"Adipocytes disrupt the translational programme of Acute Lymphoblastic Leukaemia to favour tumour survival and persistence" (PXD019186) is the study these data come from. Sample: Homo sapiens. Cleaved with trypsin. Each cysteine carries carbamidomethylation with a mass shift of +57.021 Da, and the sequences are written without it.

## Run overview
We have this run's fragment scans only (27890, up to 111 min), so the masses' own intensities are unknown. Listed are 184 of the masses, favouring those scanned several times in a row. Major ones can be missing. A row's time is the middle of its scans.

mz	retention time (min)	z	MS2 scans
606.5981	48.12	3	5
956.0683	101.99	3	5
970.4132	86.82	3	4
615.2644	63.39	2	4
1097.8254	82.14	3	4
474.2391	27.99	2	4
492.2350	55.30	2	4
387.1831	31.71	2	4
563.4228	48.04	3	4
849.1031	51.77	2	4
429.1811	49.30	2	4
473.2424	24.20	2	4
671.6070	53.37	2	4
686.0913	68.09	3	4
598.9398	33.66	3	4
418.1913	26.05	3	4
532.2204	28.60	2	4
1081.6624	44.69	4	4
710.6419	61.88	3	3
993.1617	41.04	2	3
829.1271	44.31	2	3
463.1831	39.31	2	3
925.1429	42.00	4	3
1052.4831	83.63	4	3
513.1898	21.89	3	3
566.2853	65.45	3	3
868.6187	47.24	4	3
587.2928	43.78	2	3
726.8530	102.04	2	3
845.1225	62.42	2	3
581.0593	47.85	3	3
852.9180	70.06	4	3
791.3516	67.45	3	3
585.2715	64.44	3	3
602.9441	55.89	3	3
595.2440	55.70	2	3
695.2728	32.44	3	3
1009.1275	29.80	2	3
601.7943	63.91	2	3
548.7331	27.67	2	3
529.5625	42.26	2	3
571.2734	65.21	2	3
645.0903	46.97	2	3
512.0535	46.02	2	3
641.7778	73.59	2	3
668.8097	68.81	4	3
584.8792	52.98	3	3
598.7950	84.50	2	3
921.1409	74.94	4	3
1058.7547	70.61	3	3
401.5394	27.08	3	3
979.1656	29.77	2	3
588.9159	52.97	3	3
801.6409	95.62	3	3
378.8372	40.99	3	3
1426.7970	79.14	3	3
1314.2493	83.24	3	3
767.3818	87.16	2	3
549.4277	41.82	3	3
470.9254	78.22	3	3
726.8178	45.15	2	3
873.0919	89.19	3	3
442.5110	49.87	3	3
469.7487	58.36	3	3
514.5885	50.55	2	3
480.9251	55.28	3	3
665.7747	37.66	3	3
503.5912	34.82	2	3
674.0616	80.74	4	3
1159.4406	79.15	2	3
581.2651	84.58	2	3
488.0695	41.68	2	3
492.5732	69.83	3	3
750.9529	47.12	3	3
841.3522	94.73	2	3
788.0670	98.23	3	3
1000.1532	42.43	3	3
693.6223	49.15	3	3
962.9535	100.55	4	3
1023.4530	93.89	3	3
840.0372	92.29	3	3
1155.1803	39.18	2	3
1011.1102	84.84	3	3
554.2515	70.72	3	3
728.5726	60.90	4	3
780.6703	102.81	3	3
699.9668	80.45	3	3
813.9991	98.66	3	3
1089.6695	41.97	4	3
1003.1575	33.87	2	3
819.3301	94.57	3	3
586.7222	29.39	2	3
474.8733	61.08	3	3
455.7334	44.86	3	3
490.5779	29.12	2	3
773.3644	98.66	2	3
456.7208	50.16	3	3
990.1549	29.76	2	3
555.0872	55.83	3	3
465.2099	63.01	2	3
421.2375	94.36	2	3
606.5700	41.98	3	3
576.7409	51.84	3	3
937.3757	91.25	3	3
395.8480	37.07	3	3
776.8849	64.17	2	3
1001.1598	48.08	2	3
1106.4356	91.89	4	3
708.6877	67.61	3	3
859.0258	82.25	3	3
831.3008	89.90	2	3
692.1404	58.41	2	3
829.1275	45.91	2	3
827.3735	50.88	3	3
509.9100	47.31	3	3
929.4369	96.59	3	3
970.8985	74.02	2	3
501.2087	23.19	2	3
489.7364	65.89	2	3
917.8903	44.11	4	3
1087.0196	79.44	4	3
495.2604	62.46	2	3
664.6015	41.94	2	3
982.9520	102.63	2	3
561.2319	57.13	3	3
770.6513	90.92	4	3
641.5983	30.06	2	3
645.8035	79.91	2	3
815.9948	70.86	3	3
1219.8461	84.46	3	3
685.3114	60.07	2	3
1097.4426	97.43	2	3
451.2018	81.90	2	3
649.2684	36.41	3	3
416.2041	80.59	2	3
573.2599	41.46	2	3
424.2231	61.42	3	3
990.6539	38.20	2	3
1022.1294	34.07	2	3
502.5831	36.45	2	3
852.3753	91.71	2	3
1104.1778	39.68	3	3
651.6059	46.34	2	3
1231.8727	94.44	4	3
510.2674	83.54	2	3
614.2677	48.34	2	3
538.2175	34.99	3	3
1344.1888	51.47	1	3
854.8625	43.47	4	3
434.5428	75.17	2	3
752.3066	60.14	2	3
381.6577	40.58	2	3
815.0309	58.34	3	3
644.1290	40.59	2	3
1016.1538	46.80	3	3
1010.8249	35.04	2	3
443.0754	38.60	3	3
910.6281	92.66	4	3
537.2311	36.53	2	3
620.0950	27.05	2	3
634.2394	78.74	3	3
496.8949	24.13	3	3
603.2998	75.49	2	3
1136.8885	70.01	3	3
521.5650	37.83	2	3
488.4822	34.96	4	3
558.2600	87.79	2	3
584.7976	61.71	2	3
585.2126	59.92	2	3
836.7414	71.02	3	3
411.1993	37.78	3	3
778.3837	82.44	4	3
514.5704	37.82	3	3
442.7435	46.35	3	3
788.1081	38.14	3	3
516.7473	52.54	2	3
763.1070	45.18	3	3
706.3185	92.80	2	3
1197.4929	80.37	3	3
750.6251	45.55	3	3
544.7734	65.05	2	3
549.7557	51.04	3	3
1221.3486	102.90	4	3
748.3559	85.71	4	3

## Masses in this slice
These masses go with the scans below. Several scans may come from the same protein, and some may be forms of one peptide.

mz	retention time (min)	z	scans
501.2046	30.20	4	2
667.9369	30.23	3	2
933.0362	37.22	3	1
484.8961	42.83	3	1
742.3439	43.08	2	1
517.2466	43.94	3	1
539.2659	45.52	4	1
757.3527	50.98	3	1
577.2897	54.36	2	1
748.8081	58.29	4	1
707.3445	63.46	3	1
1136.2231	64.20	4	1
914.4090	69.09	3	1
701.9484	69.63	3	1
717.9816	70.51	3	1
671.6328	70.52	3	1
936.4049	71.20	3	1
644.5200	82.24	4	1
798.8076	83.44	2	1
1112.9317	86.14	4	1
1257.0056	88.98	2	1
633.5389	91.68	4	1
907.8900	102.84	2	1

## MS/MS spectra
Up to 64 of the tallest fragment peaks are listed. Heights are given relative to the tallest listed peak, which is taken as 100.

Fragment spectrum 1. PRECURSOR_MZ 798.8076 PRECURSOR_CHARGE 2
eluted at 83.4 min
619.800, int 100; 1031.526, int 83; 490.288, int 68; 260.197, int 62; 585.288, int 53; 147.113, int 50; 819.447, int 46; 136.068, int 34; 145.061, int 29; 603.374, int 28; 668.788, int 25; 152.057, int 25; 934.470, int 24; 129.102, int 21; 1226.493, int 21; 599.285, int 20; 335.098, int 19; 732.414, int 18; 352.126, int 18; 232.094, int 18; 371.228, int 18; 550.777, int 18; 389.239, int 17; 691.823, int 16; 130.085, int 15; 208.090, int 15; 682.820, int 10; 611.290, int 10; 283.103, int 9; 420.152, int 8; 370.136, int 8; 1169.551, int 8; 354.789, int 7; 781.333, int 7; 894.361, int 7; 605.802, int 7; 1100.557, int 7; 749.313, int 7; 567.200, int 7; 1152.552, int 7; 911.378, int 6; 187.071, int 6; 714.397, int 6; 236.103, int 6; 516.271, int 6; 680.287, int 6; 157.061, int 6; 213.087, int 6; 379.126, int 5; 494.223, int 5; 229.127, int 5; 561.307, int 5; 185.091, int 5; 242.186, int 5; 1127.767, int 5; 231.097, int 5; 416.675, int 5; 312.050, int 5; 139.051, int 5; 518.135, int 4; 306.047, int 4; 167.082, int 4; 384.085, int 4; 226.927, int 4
Match: SGSS(+79.97)S(+79.97)PDSEITELK, 80%; alternatively SGS(+79.97)SS(+79.97)PDSEITELK, 20%
The peaks do not settle the modification site.
Source protein: CTP synthase 1 (CTPS1, P17812)
Peak assignments (top candidate):
129.102	y1-H2O
130.085	y1-NH3
145.061	b2
147.113	y1
185.091	PD-CO internal
213.087	PD internal
231.097	TE internal
232.094	b3
242.186	y2-H2O
260.197	y2
371.228	y3-H2O
389.239	y3
490.288	y4
516.271	y9(2+)
550.777	y10-H3PO4(2+)
603.374	y5
714.397	y6-H2O
732.414	y6
819.447	y7
934.470	y8
1031.526	y9
1100.557	y10-H3PO4

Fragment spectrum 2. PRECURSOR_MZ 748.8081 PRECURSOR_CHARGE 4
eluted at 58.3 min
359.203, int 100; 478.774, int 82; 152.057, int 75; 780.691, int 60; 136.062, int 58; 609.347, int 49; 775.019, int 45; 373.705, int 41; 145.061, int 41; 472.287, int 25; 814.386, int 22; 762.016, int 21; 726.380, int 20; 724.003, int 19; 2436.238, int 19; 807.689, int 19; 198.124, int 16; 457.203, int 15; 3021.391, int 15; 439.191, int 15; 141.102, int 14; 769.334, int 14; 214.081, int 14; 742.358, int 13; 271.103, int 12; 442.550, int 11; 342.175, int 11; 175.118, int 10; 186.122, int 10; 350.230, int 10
Match: SGS(+79.97)GSVGNGSSRYS(+79.97)PSQNS(+79.97)PIHHIPSR, 20%; alternatively SGS(+79.97)GSVGNGSSRYS(+79.97)PS(+79.97)QNSPIHHIPSR, 10%; alternatively SGSGSVGNGSS(+79.97)RYS(+79.97)PSQNS(+79.97)PIHHIPSR, 5%; alternatively SGSGSVGNGS(+79.97)SRYS(+79.97)PSQNS(+79.97)PIHHIPSR, 5%
The peaks do not settle the modification site.
Source protein: Bcl-2-associated transcription factor 1 (BCLAF1, Q9NYF8), if the peptide is right
Peak assignments (top candidate):
145.061	b2
175.118	y1
214.081	b3-H3PO4
271.103	b4-H3PO4
342.175	y3-NH3
359.203	y3
373.705	y6(2+)
457.203	b6-H3PO4
472.287	y4
478.774	y8(2+)
609.347	y5
726.380	y13-H3PO4(2+)

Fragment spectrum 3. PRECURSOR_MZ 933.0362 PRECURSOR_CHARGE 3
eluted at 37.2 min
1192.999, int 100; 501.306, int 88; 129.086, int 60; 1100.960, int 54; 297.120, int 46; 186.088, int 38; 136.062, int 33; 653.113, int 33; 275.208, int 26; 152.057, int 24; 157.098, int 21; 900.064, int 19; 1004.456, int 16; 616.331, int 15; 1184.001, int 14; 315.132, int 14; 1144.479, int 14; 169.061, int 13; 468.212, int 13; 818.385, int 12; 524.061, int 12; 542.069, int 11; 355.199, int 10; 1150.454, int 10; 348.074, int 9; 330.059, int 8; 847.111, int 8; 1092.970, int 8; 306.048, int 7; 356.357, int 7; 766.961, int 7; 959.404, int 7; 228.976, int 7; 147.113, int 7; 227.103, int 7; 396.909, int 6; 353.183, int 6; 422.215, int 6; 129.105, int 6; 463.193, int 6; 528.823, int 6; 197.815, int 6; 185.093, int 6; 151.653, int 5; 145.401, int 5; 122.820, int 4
Match: EGQPSPADEKGNDS(+79.97)DGEGESDDPEKK, 90%
Source protein: Vacuolar protein sorting-associated protein 4B (VPS4B, O75351)
Peak assignments:
147.113	y1
157.098	PS-CO internal
169.061	b2-H2O
185.093	PS internal
186.088	GQ internal
227.103	PE internal
275.208	y2
297.120	b3-H2O
315.132	b3
353.183	PSPA internal
355.199	PEK internal
468.212	PSPAD internal
501.306	y4
616.331	y5
818.385	y7
959.404	y18-H3PO4(2+)
1004.456	y9
1100.960	y21-H3PO4(2+)
1144.479	y22-H3PO4(2+)
1192.999	y23-H3PO4(2+)

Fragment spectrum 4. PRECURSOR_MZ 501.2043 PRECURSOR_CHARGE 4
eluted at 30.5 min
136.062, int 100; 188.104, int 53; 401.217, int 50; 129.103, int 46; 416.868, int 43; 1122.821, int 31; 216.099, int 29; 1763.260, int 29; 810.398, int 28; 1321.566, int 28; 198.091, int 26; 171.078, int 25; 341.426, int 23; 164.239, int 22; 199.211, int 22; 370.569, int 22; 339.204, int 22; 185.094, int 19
Match: NTPSQHS(+79.97)HSIQHS(+79.97)PER, 15%; alternatively NTPSQHSHS(+79.97)IQHS(+79.97)PER, 15%; alternatively NTPS(+79.97)QHSHSIQHS(+79.97)PER, 15%
The peaks do not settle the modification site.
Source protein: Bcl-2-associated transcription factor 1 (BCLAF1, Q9NYF8), if the peptide is right
Peak assignments (top candidate):
188.104	a2
198.091	b2-H2O
216.099	b2
401.217	y3

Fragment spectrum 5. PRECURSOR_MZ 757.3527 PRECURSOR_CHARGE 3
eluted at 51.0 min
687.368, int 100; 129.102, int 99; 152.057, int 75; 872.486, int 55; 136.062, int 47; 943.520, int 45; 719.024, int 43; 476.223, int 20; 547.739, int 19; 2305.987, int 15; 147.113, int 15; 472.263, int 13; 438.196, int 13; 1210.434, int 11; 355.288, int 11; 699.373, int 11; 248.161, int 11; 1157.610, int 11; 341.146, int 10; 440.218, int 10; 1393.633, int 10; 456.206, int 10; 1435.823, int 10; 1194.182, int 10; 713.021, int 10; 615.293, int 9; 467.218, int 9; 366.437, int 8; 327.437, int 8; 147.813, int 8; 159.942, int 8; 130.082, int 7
Match: ESKEEETS(+79.97)IDVAGKPNEVTK, 35%; alternatively ES(+79.97)KEEETSIDVAGKPNEVTK, 30%; alternatively ESKEEET(+79.97)SIDVAGKPNEVTK, 20%
The peaks do not settle the modification site.
Source protein: Monocarboxylate transporter 1 (SLC16A1, P53985)
Peak assignments (top candidate):
129.102	y1-H2O
147.113	y1
248.161	y2
341.146	PNE internal
456.206	b4-H2O
472.263	y9(2+)
687.368	y6
872.486	y8
943.520	y9
1157.610	y11
1210.434	b10-H2O

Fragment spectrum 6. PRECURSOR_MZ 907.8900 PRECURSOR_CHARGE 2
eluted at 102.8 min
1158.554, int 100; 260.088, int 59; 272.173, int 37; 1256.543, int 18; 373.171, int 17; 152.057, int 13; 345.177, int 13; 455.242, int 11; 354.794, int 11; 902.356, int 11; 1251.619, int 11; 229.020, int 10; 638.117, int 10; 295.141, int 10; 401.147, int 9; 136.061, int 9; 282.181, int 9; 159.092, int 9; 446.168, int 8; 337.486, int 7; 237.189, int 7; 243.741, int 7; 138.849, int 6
Match: SGDIWPGLSAYDNS(+79.97)PR, 85%
Source protein: Bcl-2-associated transcription factor 1 (BCLAF1, Q9NYF8)
Peak assignments:
159.092	imm W
260.088	b3
272.173	y2
345.177	a4
373.171	b4
455.242	y4-H3PO4
902.356	y7
1158.554	y11-H3PO4
1256.543	y11

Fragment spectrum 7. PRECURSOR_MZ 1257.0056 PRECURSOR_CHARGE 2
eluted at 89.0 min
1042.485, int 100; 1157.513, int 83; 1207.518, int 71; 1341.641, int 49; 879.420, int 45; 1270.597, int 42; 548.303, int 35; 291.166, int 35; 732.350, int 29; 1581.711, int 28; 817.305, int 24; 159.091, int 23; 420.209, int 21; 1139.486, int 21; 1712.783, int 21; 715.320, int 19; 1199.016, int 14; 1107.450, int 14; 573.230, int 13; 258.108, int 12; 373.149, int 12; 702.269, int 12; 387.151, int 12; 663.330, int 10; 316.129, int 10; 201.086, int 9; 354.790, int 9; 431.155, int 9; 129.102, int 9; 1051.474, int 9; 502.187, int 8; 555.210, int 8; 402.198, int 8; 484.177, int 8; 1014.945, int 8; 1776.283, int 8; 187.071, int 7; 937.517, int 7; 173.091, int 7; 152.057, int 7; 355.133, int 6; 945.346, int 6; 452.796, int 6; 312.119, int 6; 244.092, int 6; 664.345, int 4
Match: AEGEWEDQEALDYFS(+79.97)DKESGK, 99%
Source protein: Bcl-2-associated transcription factor 1 (BCLAF1, Q9NYF8)
Peak assignments:
129.102	y1-H2O
159.091	imm W
173.091	a2
187.071	EG internal
201.086	b2
244.092	DQ internal
258.108	b3
291.166	y3
316.129	EW internal
373.149	GEW internal
387.151	b4
402.198	y4-H2O
420.209	y4
431.155	WED internal
548.303	y5
573.230	b5
663.330	y6
702.269	b6
732.350	y7-H3PO4
817.305	b7
879.420	y8-H3PO4
945.346	b8
1014.945	y17-H3PO4(2+)
1042.485	y9-H3PO4
1157.513	y10-H3PO4
1270.597	y11-H3PO4
1341.641	y12-H3PO4

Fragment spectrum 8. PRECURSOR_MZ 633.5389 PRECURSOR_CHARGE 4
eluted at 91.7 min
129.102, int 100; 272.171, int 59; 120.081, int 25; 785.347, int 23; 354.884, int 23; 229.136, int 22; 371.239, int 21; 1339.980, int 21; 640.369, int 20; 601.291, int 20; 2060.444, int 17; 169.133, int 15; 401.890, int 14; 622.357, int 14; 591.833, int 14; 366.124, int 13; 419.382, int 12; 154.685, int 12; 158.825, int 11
Match: KLPVDSVFNKFEDEDS(+79.97)DDVPR, 85%
Source protein: RNA-binding protein 25 (RBM25, P49756)
Peak assignments:
120.081	imm F
272.171	y2
371.239	y3
601.291	y5
622.357	b6-H2O
640.369	b6
785.347	y7-H3PO4

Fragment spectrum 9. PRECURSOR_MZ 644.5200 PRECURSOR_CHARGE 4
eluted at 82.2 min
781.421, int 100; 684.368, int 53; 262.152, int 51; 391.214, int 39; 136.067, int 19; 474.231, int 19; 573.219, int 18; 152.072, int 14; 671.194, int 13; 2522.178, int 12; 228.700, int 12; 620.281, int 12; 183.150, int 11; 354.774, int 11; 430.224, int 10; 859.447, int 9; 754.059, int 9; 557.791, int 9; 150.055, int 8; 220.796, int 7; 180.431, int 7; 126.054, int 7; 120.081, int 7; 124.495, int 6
Match: S(+79.97)RS(+79.97)PT(+79.97)PPSSAGLGSNSAPPIPDSR, 35%
Source protein: Calcium homeostasis endoplasmic reticulum protein (CHERP, Q8IWX8), if the peptide is right
Peak assignments:
262.152	y2
391.214	y7(2+)
474.231	y4
671.194	b5-H3PO4
684.368	y6
781.421	y7

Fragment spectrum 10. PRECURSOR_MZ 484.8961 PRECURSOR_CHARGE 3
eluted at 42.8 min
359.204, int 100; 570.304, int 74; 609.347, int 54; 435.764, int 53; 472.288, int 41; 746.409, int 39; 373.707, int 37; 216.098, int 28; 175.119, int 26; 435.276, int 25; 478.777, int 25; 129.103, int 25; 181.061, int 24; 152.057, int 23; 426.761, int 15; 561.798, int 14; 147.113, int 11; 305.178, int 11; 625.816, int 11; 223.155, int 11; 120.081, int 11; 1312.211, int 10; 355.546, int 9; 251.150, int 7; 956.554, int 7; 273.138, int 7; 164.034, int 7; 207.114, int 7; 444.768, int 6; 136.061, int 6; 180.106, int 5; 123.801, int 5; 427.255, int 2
Match: SQNS(+79.97)PIHHIPSR, 99%
Source protein: Bcl-2-associated transcription factor 1 (BCLAF1, Q9NYF8)
Peak assignments:
175.119	y1
180.106	y3(2+)
216.098	b2
223.155	IH-CO internal
251.150	IH internal
305.178	y5(2+)
359.204	y3
373.707	y6(2+)
472.288	y4
478.777	y8(2+)
570.304	y10-H3PO4(2+)
609.347	y5
746.409	y6

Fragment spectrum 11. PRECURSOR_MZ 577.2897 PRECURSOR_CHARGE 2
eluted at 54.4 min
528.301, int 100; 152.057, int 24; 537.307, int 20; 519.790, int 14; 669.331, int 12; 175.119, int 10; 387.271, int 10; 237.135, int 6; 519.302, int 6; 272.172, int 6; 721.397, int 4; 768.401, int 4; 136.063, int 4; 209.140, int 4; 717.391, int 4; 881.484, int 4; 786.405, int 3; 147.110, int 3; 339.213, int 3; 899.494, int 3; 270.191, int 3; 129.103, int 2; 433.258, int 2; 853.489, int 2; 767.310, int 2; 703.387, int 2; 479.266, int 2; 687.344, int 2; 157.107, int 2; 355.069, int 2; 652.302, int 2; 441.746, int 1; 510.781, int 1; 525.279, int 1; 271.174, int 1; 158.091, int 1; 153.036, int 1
Match: RLS(+79.97)SQDVLR, 98%
Source protein: Histone acetyltransferase KAT6A (KAT6A, Q92794)
Peak assignments:
157.107	y1-H2O
158.091	y1-NH3
175.119	y1
270.191	b2
271.174	y2-NH3
339.213	b3-H3PO4
387.271	y3
528.301	precursor-H3PO4(2+)
669.331	b6-H3PO4
717.391	y6
767.310	b6
768.401	b7-H3PO4
786.405	y7-H3PO4
881.484	b8-H3PO4
899.494	y8-H3PO4

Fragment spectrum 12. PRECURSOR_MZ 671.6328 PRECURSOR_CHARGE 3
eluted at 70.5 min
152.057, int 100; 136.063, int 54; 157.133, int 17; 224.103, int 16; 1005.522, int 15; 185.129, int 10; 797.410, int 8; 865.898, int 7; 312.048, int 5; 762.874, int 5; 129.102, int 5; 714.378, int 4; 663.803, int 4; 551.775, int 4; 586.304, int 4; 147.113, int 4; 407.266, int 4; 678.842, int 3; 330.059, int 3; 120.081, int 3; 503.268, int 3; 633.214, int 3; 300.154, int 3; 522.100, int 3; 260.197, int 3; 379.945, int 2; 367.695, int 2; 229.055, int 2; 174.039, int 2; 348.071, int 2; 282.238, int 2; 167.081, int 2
Match: LADSGDGAGPS(+79.97)PEEKDFLK, 99%
Source protein: G-patch domain and KOW motifs-containing protein (GPKOW, Q92917)
Peak assignments:
120.081	imm F
129.102	y1-H2O
147.113	y1
157.133	a2
185.129	b2
260.197	y2
300.154	b3
407.266	y3
503.268	y8(2+)
586.304	y10-H3PO4(2+)
663.803	y11(2+)
678.842	y13-H3PO4(2+)
865.898	y17-H3PO4(2+)
1005.522	y8

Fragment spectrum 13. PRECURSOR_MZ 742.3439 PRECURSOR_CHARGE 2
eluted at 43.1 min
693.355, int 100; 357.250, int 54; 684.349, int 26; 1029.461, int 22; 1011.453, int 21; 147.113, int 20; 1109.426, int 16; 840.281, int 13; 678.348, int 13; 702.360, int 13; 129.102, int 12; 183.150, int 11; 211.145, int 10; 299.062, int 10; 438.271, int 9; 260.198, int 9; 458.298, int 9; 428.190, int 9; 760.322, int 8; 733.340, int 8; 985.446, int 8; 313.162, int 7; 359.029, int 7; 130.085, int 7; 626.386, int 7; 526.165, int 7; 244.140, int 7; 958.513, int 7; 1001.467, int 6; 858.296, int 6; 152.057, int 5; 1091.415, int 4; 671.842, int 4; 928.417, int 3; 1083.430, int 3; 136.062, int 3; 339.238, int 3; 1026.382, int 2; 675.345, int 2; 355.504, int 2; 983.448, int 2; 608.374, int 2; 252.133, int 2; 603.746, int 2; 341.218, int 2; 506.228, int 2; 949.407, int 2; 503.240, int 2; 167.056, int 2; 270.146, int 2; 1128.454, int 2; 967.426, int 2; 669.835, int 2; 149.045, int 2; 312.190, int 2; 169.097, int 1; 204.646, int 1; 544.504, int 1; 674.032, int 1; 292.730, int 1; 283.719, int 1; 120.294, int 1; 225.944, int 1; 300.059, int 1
Match: RSS(+79.97)DTSGSPATPLK, 90%; alternatively RS(+79.97)SDTSGSPATPLK, 10%
The peaks do not settle the modification site.
Source protein: Amyloid beta A4 precursor protein-binding family B member 1-interacting protein (APBB1IP, Q7Z5R6)
Peak assignments (top candidate):
129.102	y1-H2O
130.085	y1-NH3
147.113	y1
169.097	PA internal
183.150	PL-CO internal
211.145	PL internal
244.140	b2
252.133	PAT-H2O internal
260.198	y2
270.146	PAT internal
312.190	TPL internal
313.162	b3-H3PO4
339.238	y3-H2O
357.250	y3
428.190	b4-H3PO4
458.298	y4
526.165	b4
603.746	b12-H2O(2+)
608.374	y6-H2O
626.386	y6
693.355	precursor-H3PO4(2+)
733.340	precursor-H2O(2+)
760.322	b8-H3PO4
840.281	b8-H2O
858.296	b8
928.417	b10-H3PO4
958.513	y10
1026.382	b10
1029.461	b11-H3PO4
1109.426	b11-H2O

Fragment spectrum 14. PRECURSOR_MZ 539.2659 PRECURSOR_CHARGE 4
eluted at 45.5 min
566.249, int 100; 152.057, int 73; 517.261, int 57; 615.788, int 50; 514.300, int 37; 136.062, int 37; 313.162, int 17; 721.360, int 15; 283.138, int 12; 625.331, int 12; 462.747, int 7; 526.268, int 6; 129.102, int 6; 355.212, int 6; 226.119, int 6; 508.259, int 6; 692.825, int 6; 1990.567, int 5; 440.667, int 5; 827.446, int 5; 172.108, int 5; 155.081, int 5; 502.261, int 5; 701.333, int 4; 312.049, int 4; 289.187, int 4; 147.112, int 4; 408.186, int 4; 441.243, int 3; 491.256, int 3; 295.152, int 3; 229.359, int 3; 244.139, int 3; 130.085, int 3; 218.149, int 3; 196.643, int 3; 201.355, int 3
Match: RSS(+79.97)PSARPPDVPGQQPQAAK, 90%
Source protein: E3 ubiquitin-protein ligase ZFP91 (ZFP91, Q96JP5)
Peak assignments:
129.102	y1-H2O
130.085	y1-NH3
147.112	y1
155.081	PG internal
218.149	y2
226.119	QP internal
244.139	b2
283.138	PGQ internal
289.187	y3
313.162	b3-H3PO4
462.747	y9(2+)
514.300	y5
517.261	b10-H3PO4(2+)
566.249	b10(2+)
615.788	b11(2+)
625.331	y6-NH3
692.825	b13(2+)
827.446	y8

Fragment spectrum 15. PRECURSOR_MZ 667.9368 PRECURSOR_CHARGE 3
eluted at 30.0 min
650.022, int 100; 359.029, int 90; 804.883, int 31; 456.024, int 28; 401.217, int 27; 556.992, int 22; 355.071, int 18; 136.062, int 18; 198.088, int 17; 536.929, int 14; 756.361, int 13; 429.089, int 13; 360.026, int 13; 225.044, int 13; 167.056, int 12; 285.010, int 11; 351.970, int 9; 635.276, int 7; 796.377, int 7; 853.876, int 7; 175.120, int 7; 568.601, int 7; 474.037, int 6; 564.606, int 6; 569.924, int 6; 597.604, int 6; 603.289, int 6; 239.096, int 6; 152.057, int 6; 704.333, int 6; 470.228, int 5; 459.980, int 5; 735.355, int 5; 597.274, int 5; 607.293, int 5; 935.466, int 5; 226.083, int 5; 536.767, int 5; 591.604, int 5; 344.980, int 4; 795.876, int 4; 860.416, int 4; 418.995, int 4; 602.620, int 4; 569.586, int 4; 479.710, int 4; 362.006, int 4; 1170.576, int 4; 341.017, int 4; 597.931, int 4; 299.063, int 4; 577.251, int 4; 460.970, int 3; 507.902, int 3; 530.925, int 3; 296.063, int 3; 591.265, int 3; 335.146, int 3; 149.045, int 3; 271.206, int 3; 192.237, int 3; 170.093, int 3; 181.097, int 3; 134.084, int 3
Match: NT(+79.97)PSQHSHSIQHS(+79.97)PER, 98%
Source protein: Bcl-2-associated transcription factor 1 (BCLAF1, Q9NYF8)
Peak assignments:
175.120	y1
198.088	b2-H3PO4
296.063	b2
401.217	y3
470.228	y4-H3PO4
479.710	b9-H3PO4(2+)
536.767	y9-H3PO4(2+)
569.586	y14(3+)
569.924	y14(3+)+i
577.251	y9-NH3(2+)
607.293	y5-H3PO4
635.276	precursor-H3PO4(3+)
735.355	y6-H3PO4
756.361	y13-H3PO4(2+)
804.883	y14-H3PO4(2+)
853.876	y14(2+)
935.466	y8-H3PO4

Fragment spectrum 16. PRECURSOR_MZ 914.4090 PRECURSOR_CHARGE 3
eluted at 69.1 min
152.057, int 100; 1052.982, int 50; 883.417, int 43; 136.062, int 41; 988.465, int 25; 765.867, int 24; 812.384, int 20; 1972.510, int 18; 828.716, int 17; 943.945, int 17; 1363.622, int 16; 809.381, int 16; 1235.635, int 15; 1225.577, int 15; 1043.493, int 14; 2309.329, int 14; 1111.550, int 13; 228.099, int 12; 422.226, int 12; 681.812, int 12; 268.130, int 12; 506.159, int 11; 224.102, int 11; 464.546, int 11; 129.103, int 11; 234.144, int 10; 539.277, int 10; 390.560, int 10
Match: SAS(+79.97)PTIEAQGTSPAHDNIAFQDSTSK isolated at M+1, 65%; alternatively S(+79.97)ASPTIEAQGTSPAHDNIAFQDSTSK isolated at M+1, 15%; alternatively SASPTIEAQGT(+79.97)SPAHDNIAFQDSTSK isolated at M+1, 5%
The peaks do not settle the modification site.
Source protein: Inositol 1,4,5-triphosphate receptor associated 2 (IRAG2, Q12912)
Peak assignments (top candidate):
129.103	y1-H2O
228.099	b3-H3PO4
234.144	y2
422.226	y4
506.159	b5-H2O
539.277	b6-H3PO4
681.812	y12(2+)
765.867	y14(2+)
809.381	y15(2+)
812.384	y7
883.417	y8
943.945	y18-NH3(2+)
1043.493	y20-H2O(2+)
1225.577	y11

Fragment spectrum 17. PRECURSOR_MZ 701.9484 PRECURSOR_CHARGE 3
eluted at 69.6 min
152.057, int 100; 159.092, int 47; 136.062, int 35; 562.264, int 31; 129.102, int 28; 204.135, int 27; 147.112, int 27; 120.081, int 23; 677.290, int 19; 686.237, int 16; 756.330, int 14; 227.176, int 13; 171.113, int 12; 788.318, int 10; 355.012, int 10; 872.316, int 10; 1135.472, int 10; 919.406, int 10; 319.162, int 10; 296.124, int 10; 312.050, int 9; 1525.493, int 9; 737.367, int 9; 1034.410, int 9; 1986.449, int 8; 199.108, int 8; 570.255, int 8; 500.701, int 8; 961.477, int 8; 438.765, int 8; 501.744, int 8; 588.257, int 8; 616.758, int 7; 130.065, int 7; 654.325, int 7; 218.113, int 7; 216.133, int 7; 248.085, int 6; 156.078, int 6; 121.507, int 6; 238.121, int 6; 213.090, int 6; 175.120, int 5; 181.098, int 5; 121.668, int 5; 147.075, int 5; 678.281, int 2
Match: KSS(+79.97)TSDWPTDNQDGWDGK, 45%; alternatively KSSTS(+79.97)DWPTDNQDGWDGK, 25%; alternatively KSST(+79.97)SDWPTDNQDGWDGK, 20%
The peaks do not settle the modification site.
Source protein: Histone acetyltransferase KAT6A (KAT6A, Q92794)
Peak assignments (top candidate):
129.102	y1-H2O
147.112	y1
159.092	imm W
199.108	b2-NH3
204.135	y2
216.133	b2
319.162	y3
562.264	y5
588.257	b6-H3PO4
616.758	y11(2+)
677.290	y6
686.237	b6
788.318	y7-NH3
872.316	b7
919.406	y8
1034.410	y9
1135.472	y10

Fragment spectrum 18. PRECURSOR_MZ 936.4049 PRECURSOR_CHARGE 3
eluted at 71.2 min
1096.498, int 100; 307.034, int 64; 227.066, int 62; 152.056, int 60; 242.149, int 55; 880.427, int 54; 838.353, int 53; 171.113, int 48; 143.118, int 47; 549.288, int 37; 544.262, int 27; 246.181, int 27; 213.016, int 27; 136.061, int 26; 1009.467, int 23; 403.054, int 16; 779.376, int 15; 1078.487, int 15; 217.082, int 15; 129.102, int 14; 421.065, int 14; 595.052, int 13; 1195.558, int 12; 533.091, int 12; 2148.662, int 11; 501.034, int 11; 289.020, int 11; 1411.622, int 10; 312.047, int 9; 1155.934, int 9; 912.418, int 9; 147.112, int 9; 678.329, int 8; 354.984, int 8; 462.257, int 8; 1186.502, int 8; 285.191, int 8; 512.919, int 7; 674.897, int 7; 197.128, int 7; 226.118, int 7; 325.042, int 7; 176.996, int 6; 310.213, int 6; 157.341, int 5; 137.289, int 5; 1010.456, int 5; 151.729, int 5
Match: GLAAEDS(+79.97)GGDSKDLSEVSETTESTDVK, 45%; alternatively GLAAEDSGGDS(+79.97)KDLSEVSETTESTDVK, 30%; alternatively GLAAEDSGGDSKDLS(+79.97)EVSETTESTDVK, 25%
The peaks do not settle the modification site.
Source protein: N-alpha-acetyltransferase 10 (NAA10, P41227)
Peak assignments (top candidate):
129.102	y1-H2O
143.118	a2
147.112	y1
171.113	b2
217.082	SE internal
242.149	b3
246.181	y2
462.257	y4
549.288	y5
678.329	y6
779.376	y7
880.427	y8
1009.467	y9
1078.487	y10-H2O
1096.498	y10
1195.558	y11

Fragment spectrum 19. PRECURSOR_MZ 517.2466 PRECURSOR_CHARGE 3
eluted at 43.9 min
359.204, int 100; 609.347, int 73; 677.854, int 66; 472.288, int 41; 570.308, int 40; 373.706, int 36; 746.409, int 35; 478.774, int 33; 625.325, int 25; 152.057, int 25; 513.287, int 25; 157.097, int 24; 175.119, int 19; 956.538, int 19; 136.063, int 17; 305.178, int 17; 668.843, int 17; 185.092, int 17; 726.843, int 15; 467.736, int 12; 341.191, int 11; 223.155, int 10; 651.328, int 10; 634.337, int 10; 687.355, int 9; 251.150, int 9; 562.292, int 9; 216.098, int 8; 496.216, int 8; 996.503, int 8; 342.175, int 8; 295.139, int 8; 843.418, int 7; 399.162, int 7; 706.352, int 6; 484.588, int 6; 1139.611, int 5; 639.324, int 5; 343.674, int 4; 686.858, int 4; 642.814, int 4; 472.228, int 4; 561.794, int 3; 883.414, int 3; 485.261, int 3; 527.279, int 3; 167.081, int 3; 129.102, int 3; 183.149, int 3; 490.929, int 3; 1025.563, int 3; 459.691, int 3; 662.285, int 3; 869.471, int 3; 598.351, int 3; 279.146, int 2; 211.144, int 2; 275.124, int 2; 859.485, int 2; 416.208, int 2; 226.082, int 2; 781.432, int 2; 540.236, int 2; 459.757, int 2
Compared with scan 10, the neutral mass is about 97.05 Da heavier. Recurring here: scan 10's y1, y3, y4, y5, y5(2+), y6, y6(2+) and y8(2+).
Match: PSQNS(+79.97)PIHHIPSR, 99%
Source protein: Bcl-2-associated transcription factor 1 (BCLAF1, Q9NYF8)
Peak assignments:
157.097	a2
167.081	b2-H2O
175.119	y1
183.149	PI-CO internal
185.092	b2
211.144	PI internal
216.098	SQ internal
223.155	IH-CO internal
251.150	IH internal
275.124	HH internal
295.139	b3-H2O
305.178	y5(2+)
341.191	y3-H2O
342.175	y3-NH3
359.204	y3
373.706	y6(2+)
472.288	y4
478.774	y8(2+)
484.588	precursor-H3PO4(3+)
485.261	PIHH internal
496.216	b5-H3PO4
513.287	y9-H3PO4(2+)
570.308	y10-H3PO4(2+)
609.347	y5
634.337	y11-H3PO4(2+)
639.324	b12-H3PO4(2+)
677.854	y12-H3PO4(2+)
706.352	b7-H3PO4
726.843	y12(2+)
746.409	y6
843.418	b8-H3PO4
859.485	y7
956.538	y8
1025.563	y9-H3PO4
1139.611	y10-H3PO4

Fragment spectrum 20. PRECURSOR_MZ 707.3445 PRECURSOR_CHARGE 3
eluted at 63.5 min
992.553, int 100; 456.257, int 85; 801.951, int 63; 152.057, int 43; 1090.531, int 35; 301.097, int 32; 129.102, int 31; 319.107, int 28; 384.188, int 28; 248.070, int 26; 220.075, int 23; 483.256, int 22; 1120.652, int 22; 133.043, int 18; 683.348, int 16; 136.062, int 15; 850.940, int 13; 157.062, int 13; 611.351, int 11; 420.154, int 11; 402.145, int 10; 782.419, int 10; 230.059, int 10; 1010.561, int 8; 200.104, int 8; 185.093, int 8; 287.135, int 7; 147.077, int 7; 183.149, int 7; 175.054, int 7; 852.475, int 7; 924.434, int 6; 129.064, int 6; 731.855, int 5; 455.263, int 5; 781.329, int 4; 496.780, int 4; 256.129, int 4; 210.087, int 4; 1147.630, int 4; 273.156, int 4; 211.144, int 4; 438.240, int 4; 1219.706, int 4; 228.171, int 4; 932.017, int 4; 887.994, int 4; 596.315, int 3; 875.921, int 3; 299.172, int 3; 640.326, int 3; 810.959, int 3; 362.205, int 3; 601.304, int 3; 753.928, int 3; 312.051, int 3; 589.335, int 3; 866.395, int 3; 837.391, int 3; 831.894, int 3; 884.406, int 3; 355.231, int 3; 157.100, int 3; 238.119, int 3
Match: CSATPSAQVKPIVSAS(+79.97)PPSR, 90%; alternatively CSATPSAQVKPIVS(+79.97)ASPPSR, 10%
The peaks do not settle the modification site.
Source protein: RNA-binding protein 33 (RBM33, Q96EV2)
Peak assignments (top candidate):
133.043	a1
183.149	PI-CO internal
185.093	PS internal
200.104	AQ internal
211.144	PI internal
220.075	a2
228.171	VK internal
230.059	b2-H2O
238.119	PSA-H2O internal
248.070	b2
256.129	PSA internal
287.135	SAQ internal
299.172	AQV internal
301.097	b3-H2O
319.107	b3
384.188	PSAQ internal
402.145	b4-H2O
420.154	b4
456.257	y4
483.256	PSAQV internal
496.780	y10-H3PO4(2+)
596.315	y6-H3PO4
601.304	y11-NH3(2+)
611.351	PSAQVK internal
683.348	y7-H3PO4
781.329	y7
782.419	y8-H3PO4
801.951	y16-H3PO4(2+)
850.940	y16(2+)
852.475	y17-H3PO4(2+)
887.994	y18-H3PO4(2+)
992.553	y10-H3PO4
1090.531	y10
1120.652	y11-H3PO4
1219.706	y12-H3PO4

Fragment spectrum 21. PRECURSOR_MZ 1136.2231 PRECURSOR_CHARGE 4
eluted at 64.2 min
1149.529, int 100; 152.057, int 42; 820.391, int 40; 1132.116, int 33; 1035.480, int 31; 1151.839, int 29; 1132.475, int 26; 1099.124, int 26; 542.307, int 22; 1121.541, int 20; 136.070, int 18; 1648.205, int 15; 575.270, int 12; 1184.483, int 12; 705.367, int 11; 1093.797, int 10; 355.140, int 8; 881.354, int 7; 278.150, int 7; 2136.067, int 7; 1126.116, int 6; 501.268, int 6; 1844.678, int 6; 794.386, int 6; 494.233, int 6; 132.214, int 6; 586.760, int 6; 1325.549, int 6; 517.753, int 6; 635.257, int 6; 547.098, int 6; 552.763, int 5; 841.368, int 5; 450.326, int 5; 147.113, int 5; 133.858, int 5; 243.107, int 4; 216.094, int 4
Match: RQSGLYDSQNPPTVNNCAQDRES(+79.97)PDGSYTEEQSQESEMK, 40%; alternatively RQSGLYDSQNPPTVNNCAQDRESPDGS(+79.97)YTEEQSQESEMK, 10%; alternatively RQSGLYDSQNPPT(+79.97)VNNCAQDRESPDGSYTEEQSQESEMK, 5%
The peaks do not settle the modification site.
Source protein: Formin-binding protein 1 (FNBP1, Q96RU3), if the peptide is right
Peak assignments (top candidate):
147.113	y1
243.107	QN internal
278.150	y2
494.233	y4
542.307	b5
575.270	b10(2+)
705.367	b6
820.391	b7
1035.480	b9
1121.541	a10
1149.529	b10
1325.549	y11
1648.205	y29-H3PO4(2+)

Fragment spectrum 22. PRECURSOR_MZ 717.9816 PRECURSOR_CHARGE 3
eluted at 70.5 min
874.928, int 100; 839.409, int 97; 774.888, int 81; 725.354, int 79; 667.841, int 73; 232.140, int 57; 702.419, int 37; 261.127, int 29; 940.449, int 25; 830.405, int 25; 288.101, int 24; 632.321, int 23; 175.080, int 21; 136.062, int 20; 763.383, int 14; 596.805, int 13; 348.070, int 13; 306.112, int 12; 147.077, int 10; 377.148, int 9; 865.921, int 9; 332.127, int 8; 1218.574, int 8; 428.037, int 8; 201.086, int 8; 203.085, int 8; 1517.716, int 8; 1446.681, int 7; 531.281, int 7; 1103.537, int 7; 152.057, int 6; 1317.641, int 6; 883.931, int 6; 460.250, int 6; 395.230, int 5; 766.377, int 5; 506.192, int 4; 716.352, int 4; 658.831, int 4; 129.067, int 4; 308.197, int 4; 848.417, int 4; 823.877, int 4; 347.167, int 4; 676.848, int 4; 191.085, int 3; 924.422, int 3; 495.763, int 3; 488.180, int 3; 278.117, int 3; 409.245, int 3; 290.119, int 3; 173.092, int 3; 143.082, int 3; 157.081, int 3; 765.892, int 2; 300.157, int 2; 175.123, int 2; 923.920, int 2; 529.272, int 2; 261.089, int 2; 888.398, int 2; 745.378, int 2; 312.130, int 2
Match: SSMAEVDAAMAARPHS(+79.97)IDGR, 99%
Source protein: Heterogeneous nuclear ribonucleoproteins A2/B1 (HNRNPA2B1, P22626)
Peak assignments:
143.082	AA internal
147.077	a2
173.092	AE-CO internal
201.086	AE internal
203.085	MA internal
232.140	y2
278.117	a3
288.101	b3-H2O
290.119	SMA internal
300.157	AEV internal
306.112	b3
332.127	MAE internal
347.167	y3
377.148	b4
460.250	y4
488.180	b5-H2O
495.763	y9-H3PO4(2+)
506.192	b5
529.272	y5-H3PO4
531.281	y10-H3PO4(2+)
596.805	y11-H3PO4(2+)
632.321	y12-H3PO4(2+)
667.841	y13-H3PO4(2+)
725.354	y14-H3PO4(2+)
763.383	y7-H3PO4
774.888	y15-H3PO4(2+)
823.877	y15(2+)
839.409	y16-H3PO4(2+)
874.928	y17-H3PO4(2+)
888.398	y16(2+)
923.920	y17(2+)
924.422	y17(2+)+i
940.449	y18-H3PO4(2+)

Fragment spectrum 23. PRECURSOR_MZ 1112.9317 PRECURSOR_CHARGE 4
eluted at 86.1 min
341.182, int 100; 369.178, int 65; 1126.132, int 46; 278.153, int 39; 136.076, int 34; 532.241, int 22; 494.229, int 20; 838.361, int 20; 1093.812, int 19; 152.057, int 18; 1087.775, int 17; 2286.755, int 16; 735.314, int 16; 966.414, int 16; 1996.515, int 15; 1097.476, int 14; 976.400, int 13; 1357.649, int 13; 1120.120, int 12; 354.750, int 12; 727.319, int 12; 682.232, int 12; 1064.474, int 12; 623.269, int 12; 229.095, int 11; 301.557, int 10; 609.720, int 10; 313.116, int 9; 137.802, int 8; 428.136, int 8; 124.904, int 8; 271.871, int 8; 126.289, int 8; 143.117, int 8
Match: (-17.03)-QSGLYDSQNPPTVNNCAQDRES(+79.97)PDGS(+79.97)YTEEQSQESEMK, 15%; alternatively (-17.03)-QSGLYDSQNPPTVNNCAQDRES(+79.97)PDGSY(+79.97)TEEQSQESEMK, 10%; alternatively (-17.03)-QSGLYDSQNPPTVNNCAQDRES(+79.97)PDGSYT(+79.97)EEQSQESEMK, 10%; alternatively (-17.03)-QSGLYDSQNPPT(+79.97)VNNCAQDRES(+79.97)PDGSYTEEQSQESEMK, 10%
The peaks do not settle the modification site.
Source protein: Formin-binding protein 1 (FNBP1, Q96RU3), if the peptide is right
Peak assignments (top candidate):
136.076	imm Y
278.153	y2
341.182	a4
369.178	b4
494.229	y4
532.241	b5
623.269	y5
838.361	y7
966.414	y8
976.400	b9

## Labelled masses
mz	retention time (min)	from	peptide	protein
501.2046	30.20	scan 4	NTPSQHS(+79.97)HSIQHS(+79.97)PER (only a guess)	BCLAF1, if the peptide is right
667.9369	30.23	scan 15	NT(+79.97)PSQHSHSIQHS(+79.97)PER	BCLAF1
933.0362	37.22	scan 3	EGQPSPADEKGNDS(+79.97)DGEGESDDPEKK	VPS4B
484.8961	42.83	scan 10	SQNS(+79.97)PIHHIPSR	BCLAF1
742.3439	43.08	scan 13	RSS(+79.97)DTSGSPATPLK (site uncertain)	APBB1IP
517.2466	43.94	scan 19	PSQNS(+79.97)PIHHIPSR	BCLAF1
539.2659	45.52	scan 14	RSS(+79.97)PSARPPDVPGQQPQAAK	ZFP91
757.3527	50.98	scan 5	ESKEEETS(+79.97)IDVAGKPNEVTK (site uncertain)	SLC16A1
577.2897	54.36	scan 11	RLS(+79.97)SQDVLR	KAT6A
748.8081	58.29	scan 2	SGS(+79.97)GSVGNGSSRYS(+79.97)PSQNS(+79.97)PIHHIPSR (only a guess)	BCLAF1, if the peptide is right
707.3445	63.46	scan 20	CSATPSAQVKPIVSAS(+79.97)PPSR (site uncertain)	RBM33
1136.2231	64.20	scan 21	RQSGLYDSQNPPTVNNCAQDRES(+79.97)PDGSYTEEQSQESEMK (only a guess)	FNBP1, if the peptide is right
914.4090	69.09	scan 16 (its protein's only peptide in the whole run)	SAS(+79.97)PTIEAQGTSPAHDNIAFQDSTSK isolated at M+1 (site uncertain)	IRAG2 (rests on one peptide)
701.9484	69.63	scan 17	KSS(+79.97)TSDWPTDNQDGWDGK (site uncertain)	KAT6A
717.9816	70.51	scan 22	SSMAEVDAAMAARPHS(+79.97)IDGR	HNRNPA2B1
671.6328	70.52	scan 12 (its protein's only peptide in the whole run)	LADSGDGAGPS(+79.97)PEEKDFLK	GPKOW (rests on one peptide)
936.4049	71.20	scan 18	GLAAEDS(+79.97)GGDSKDLSEVSETTESTDVK (site uncertain)	NAA10
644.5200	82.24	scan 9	S(+79.97)RS(+79.97)PT(+79.97)PPSSAGLGSNSAPPIPDSR (only a guess)	CHERP, if the peptide is right
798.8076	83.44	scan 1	SGSS(+79.97)S(+79.97)PDSEITELK (site uncertain)	CTPS1
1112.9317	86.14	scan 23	(-17.03)-QSGLYDSQNPPTVNNCAQDRES(+79.97)PDGS(+79.97)YTEEQSQESEMK (only a guess)	FNBP1, if the peptide is right
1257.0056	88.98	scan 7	AEGEWEDQEALDYFS(+79.97)DKESGK	BCLAF1
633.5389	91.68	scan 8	KLPVDSVFNKFEDEDS(+79.97)DDVPR	RBM25
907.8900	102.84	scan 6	SGDIWPGLSAYDNS(+79.97)PR	BCLAF1

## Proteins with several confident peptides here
- Scans 6, 7, 10, 15 and 19: 5 peptides of Bcl-2-associated transcription factor 1 (BCLAF1, Q9NYF8). These scans cover residues 209-224, 256-271, 286-298 and 371-391 of its 920 residues. Scans 2 and 4 may belong here too.
- Scans 11 and 17: 2 peptides of Histone acetyltransferase KAT6A (KAT6A, Q92794). These scans cover residues 446-463 and 1087-1095 of its 2004 residues.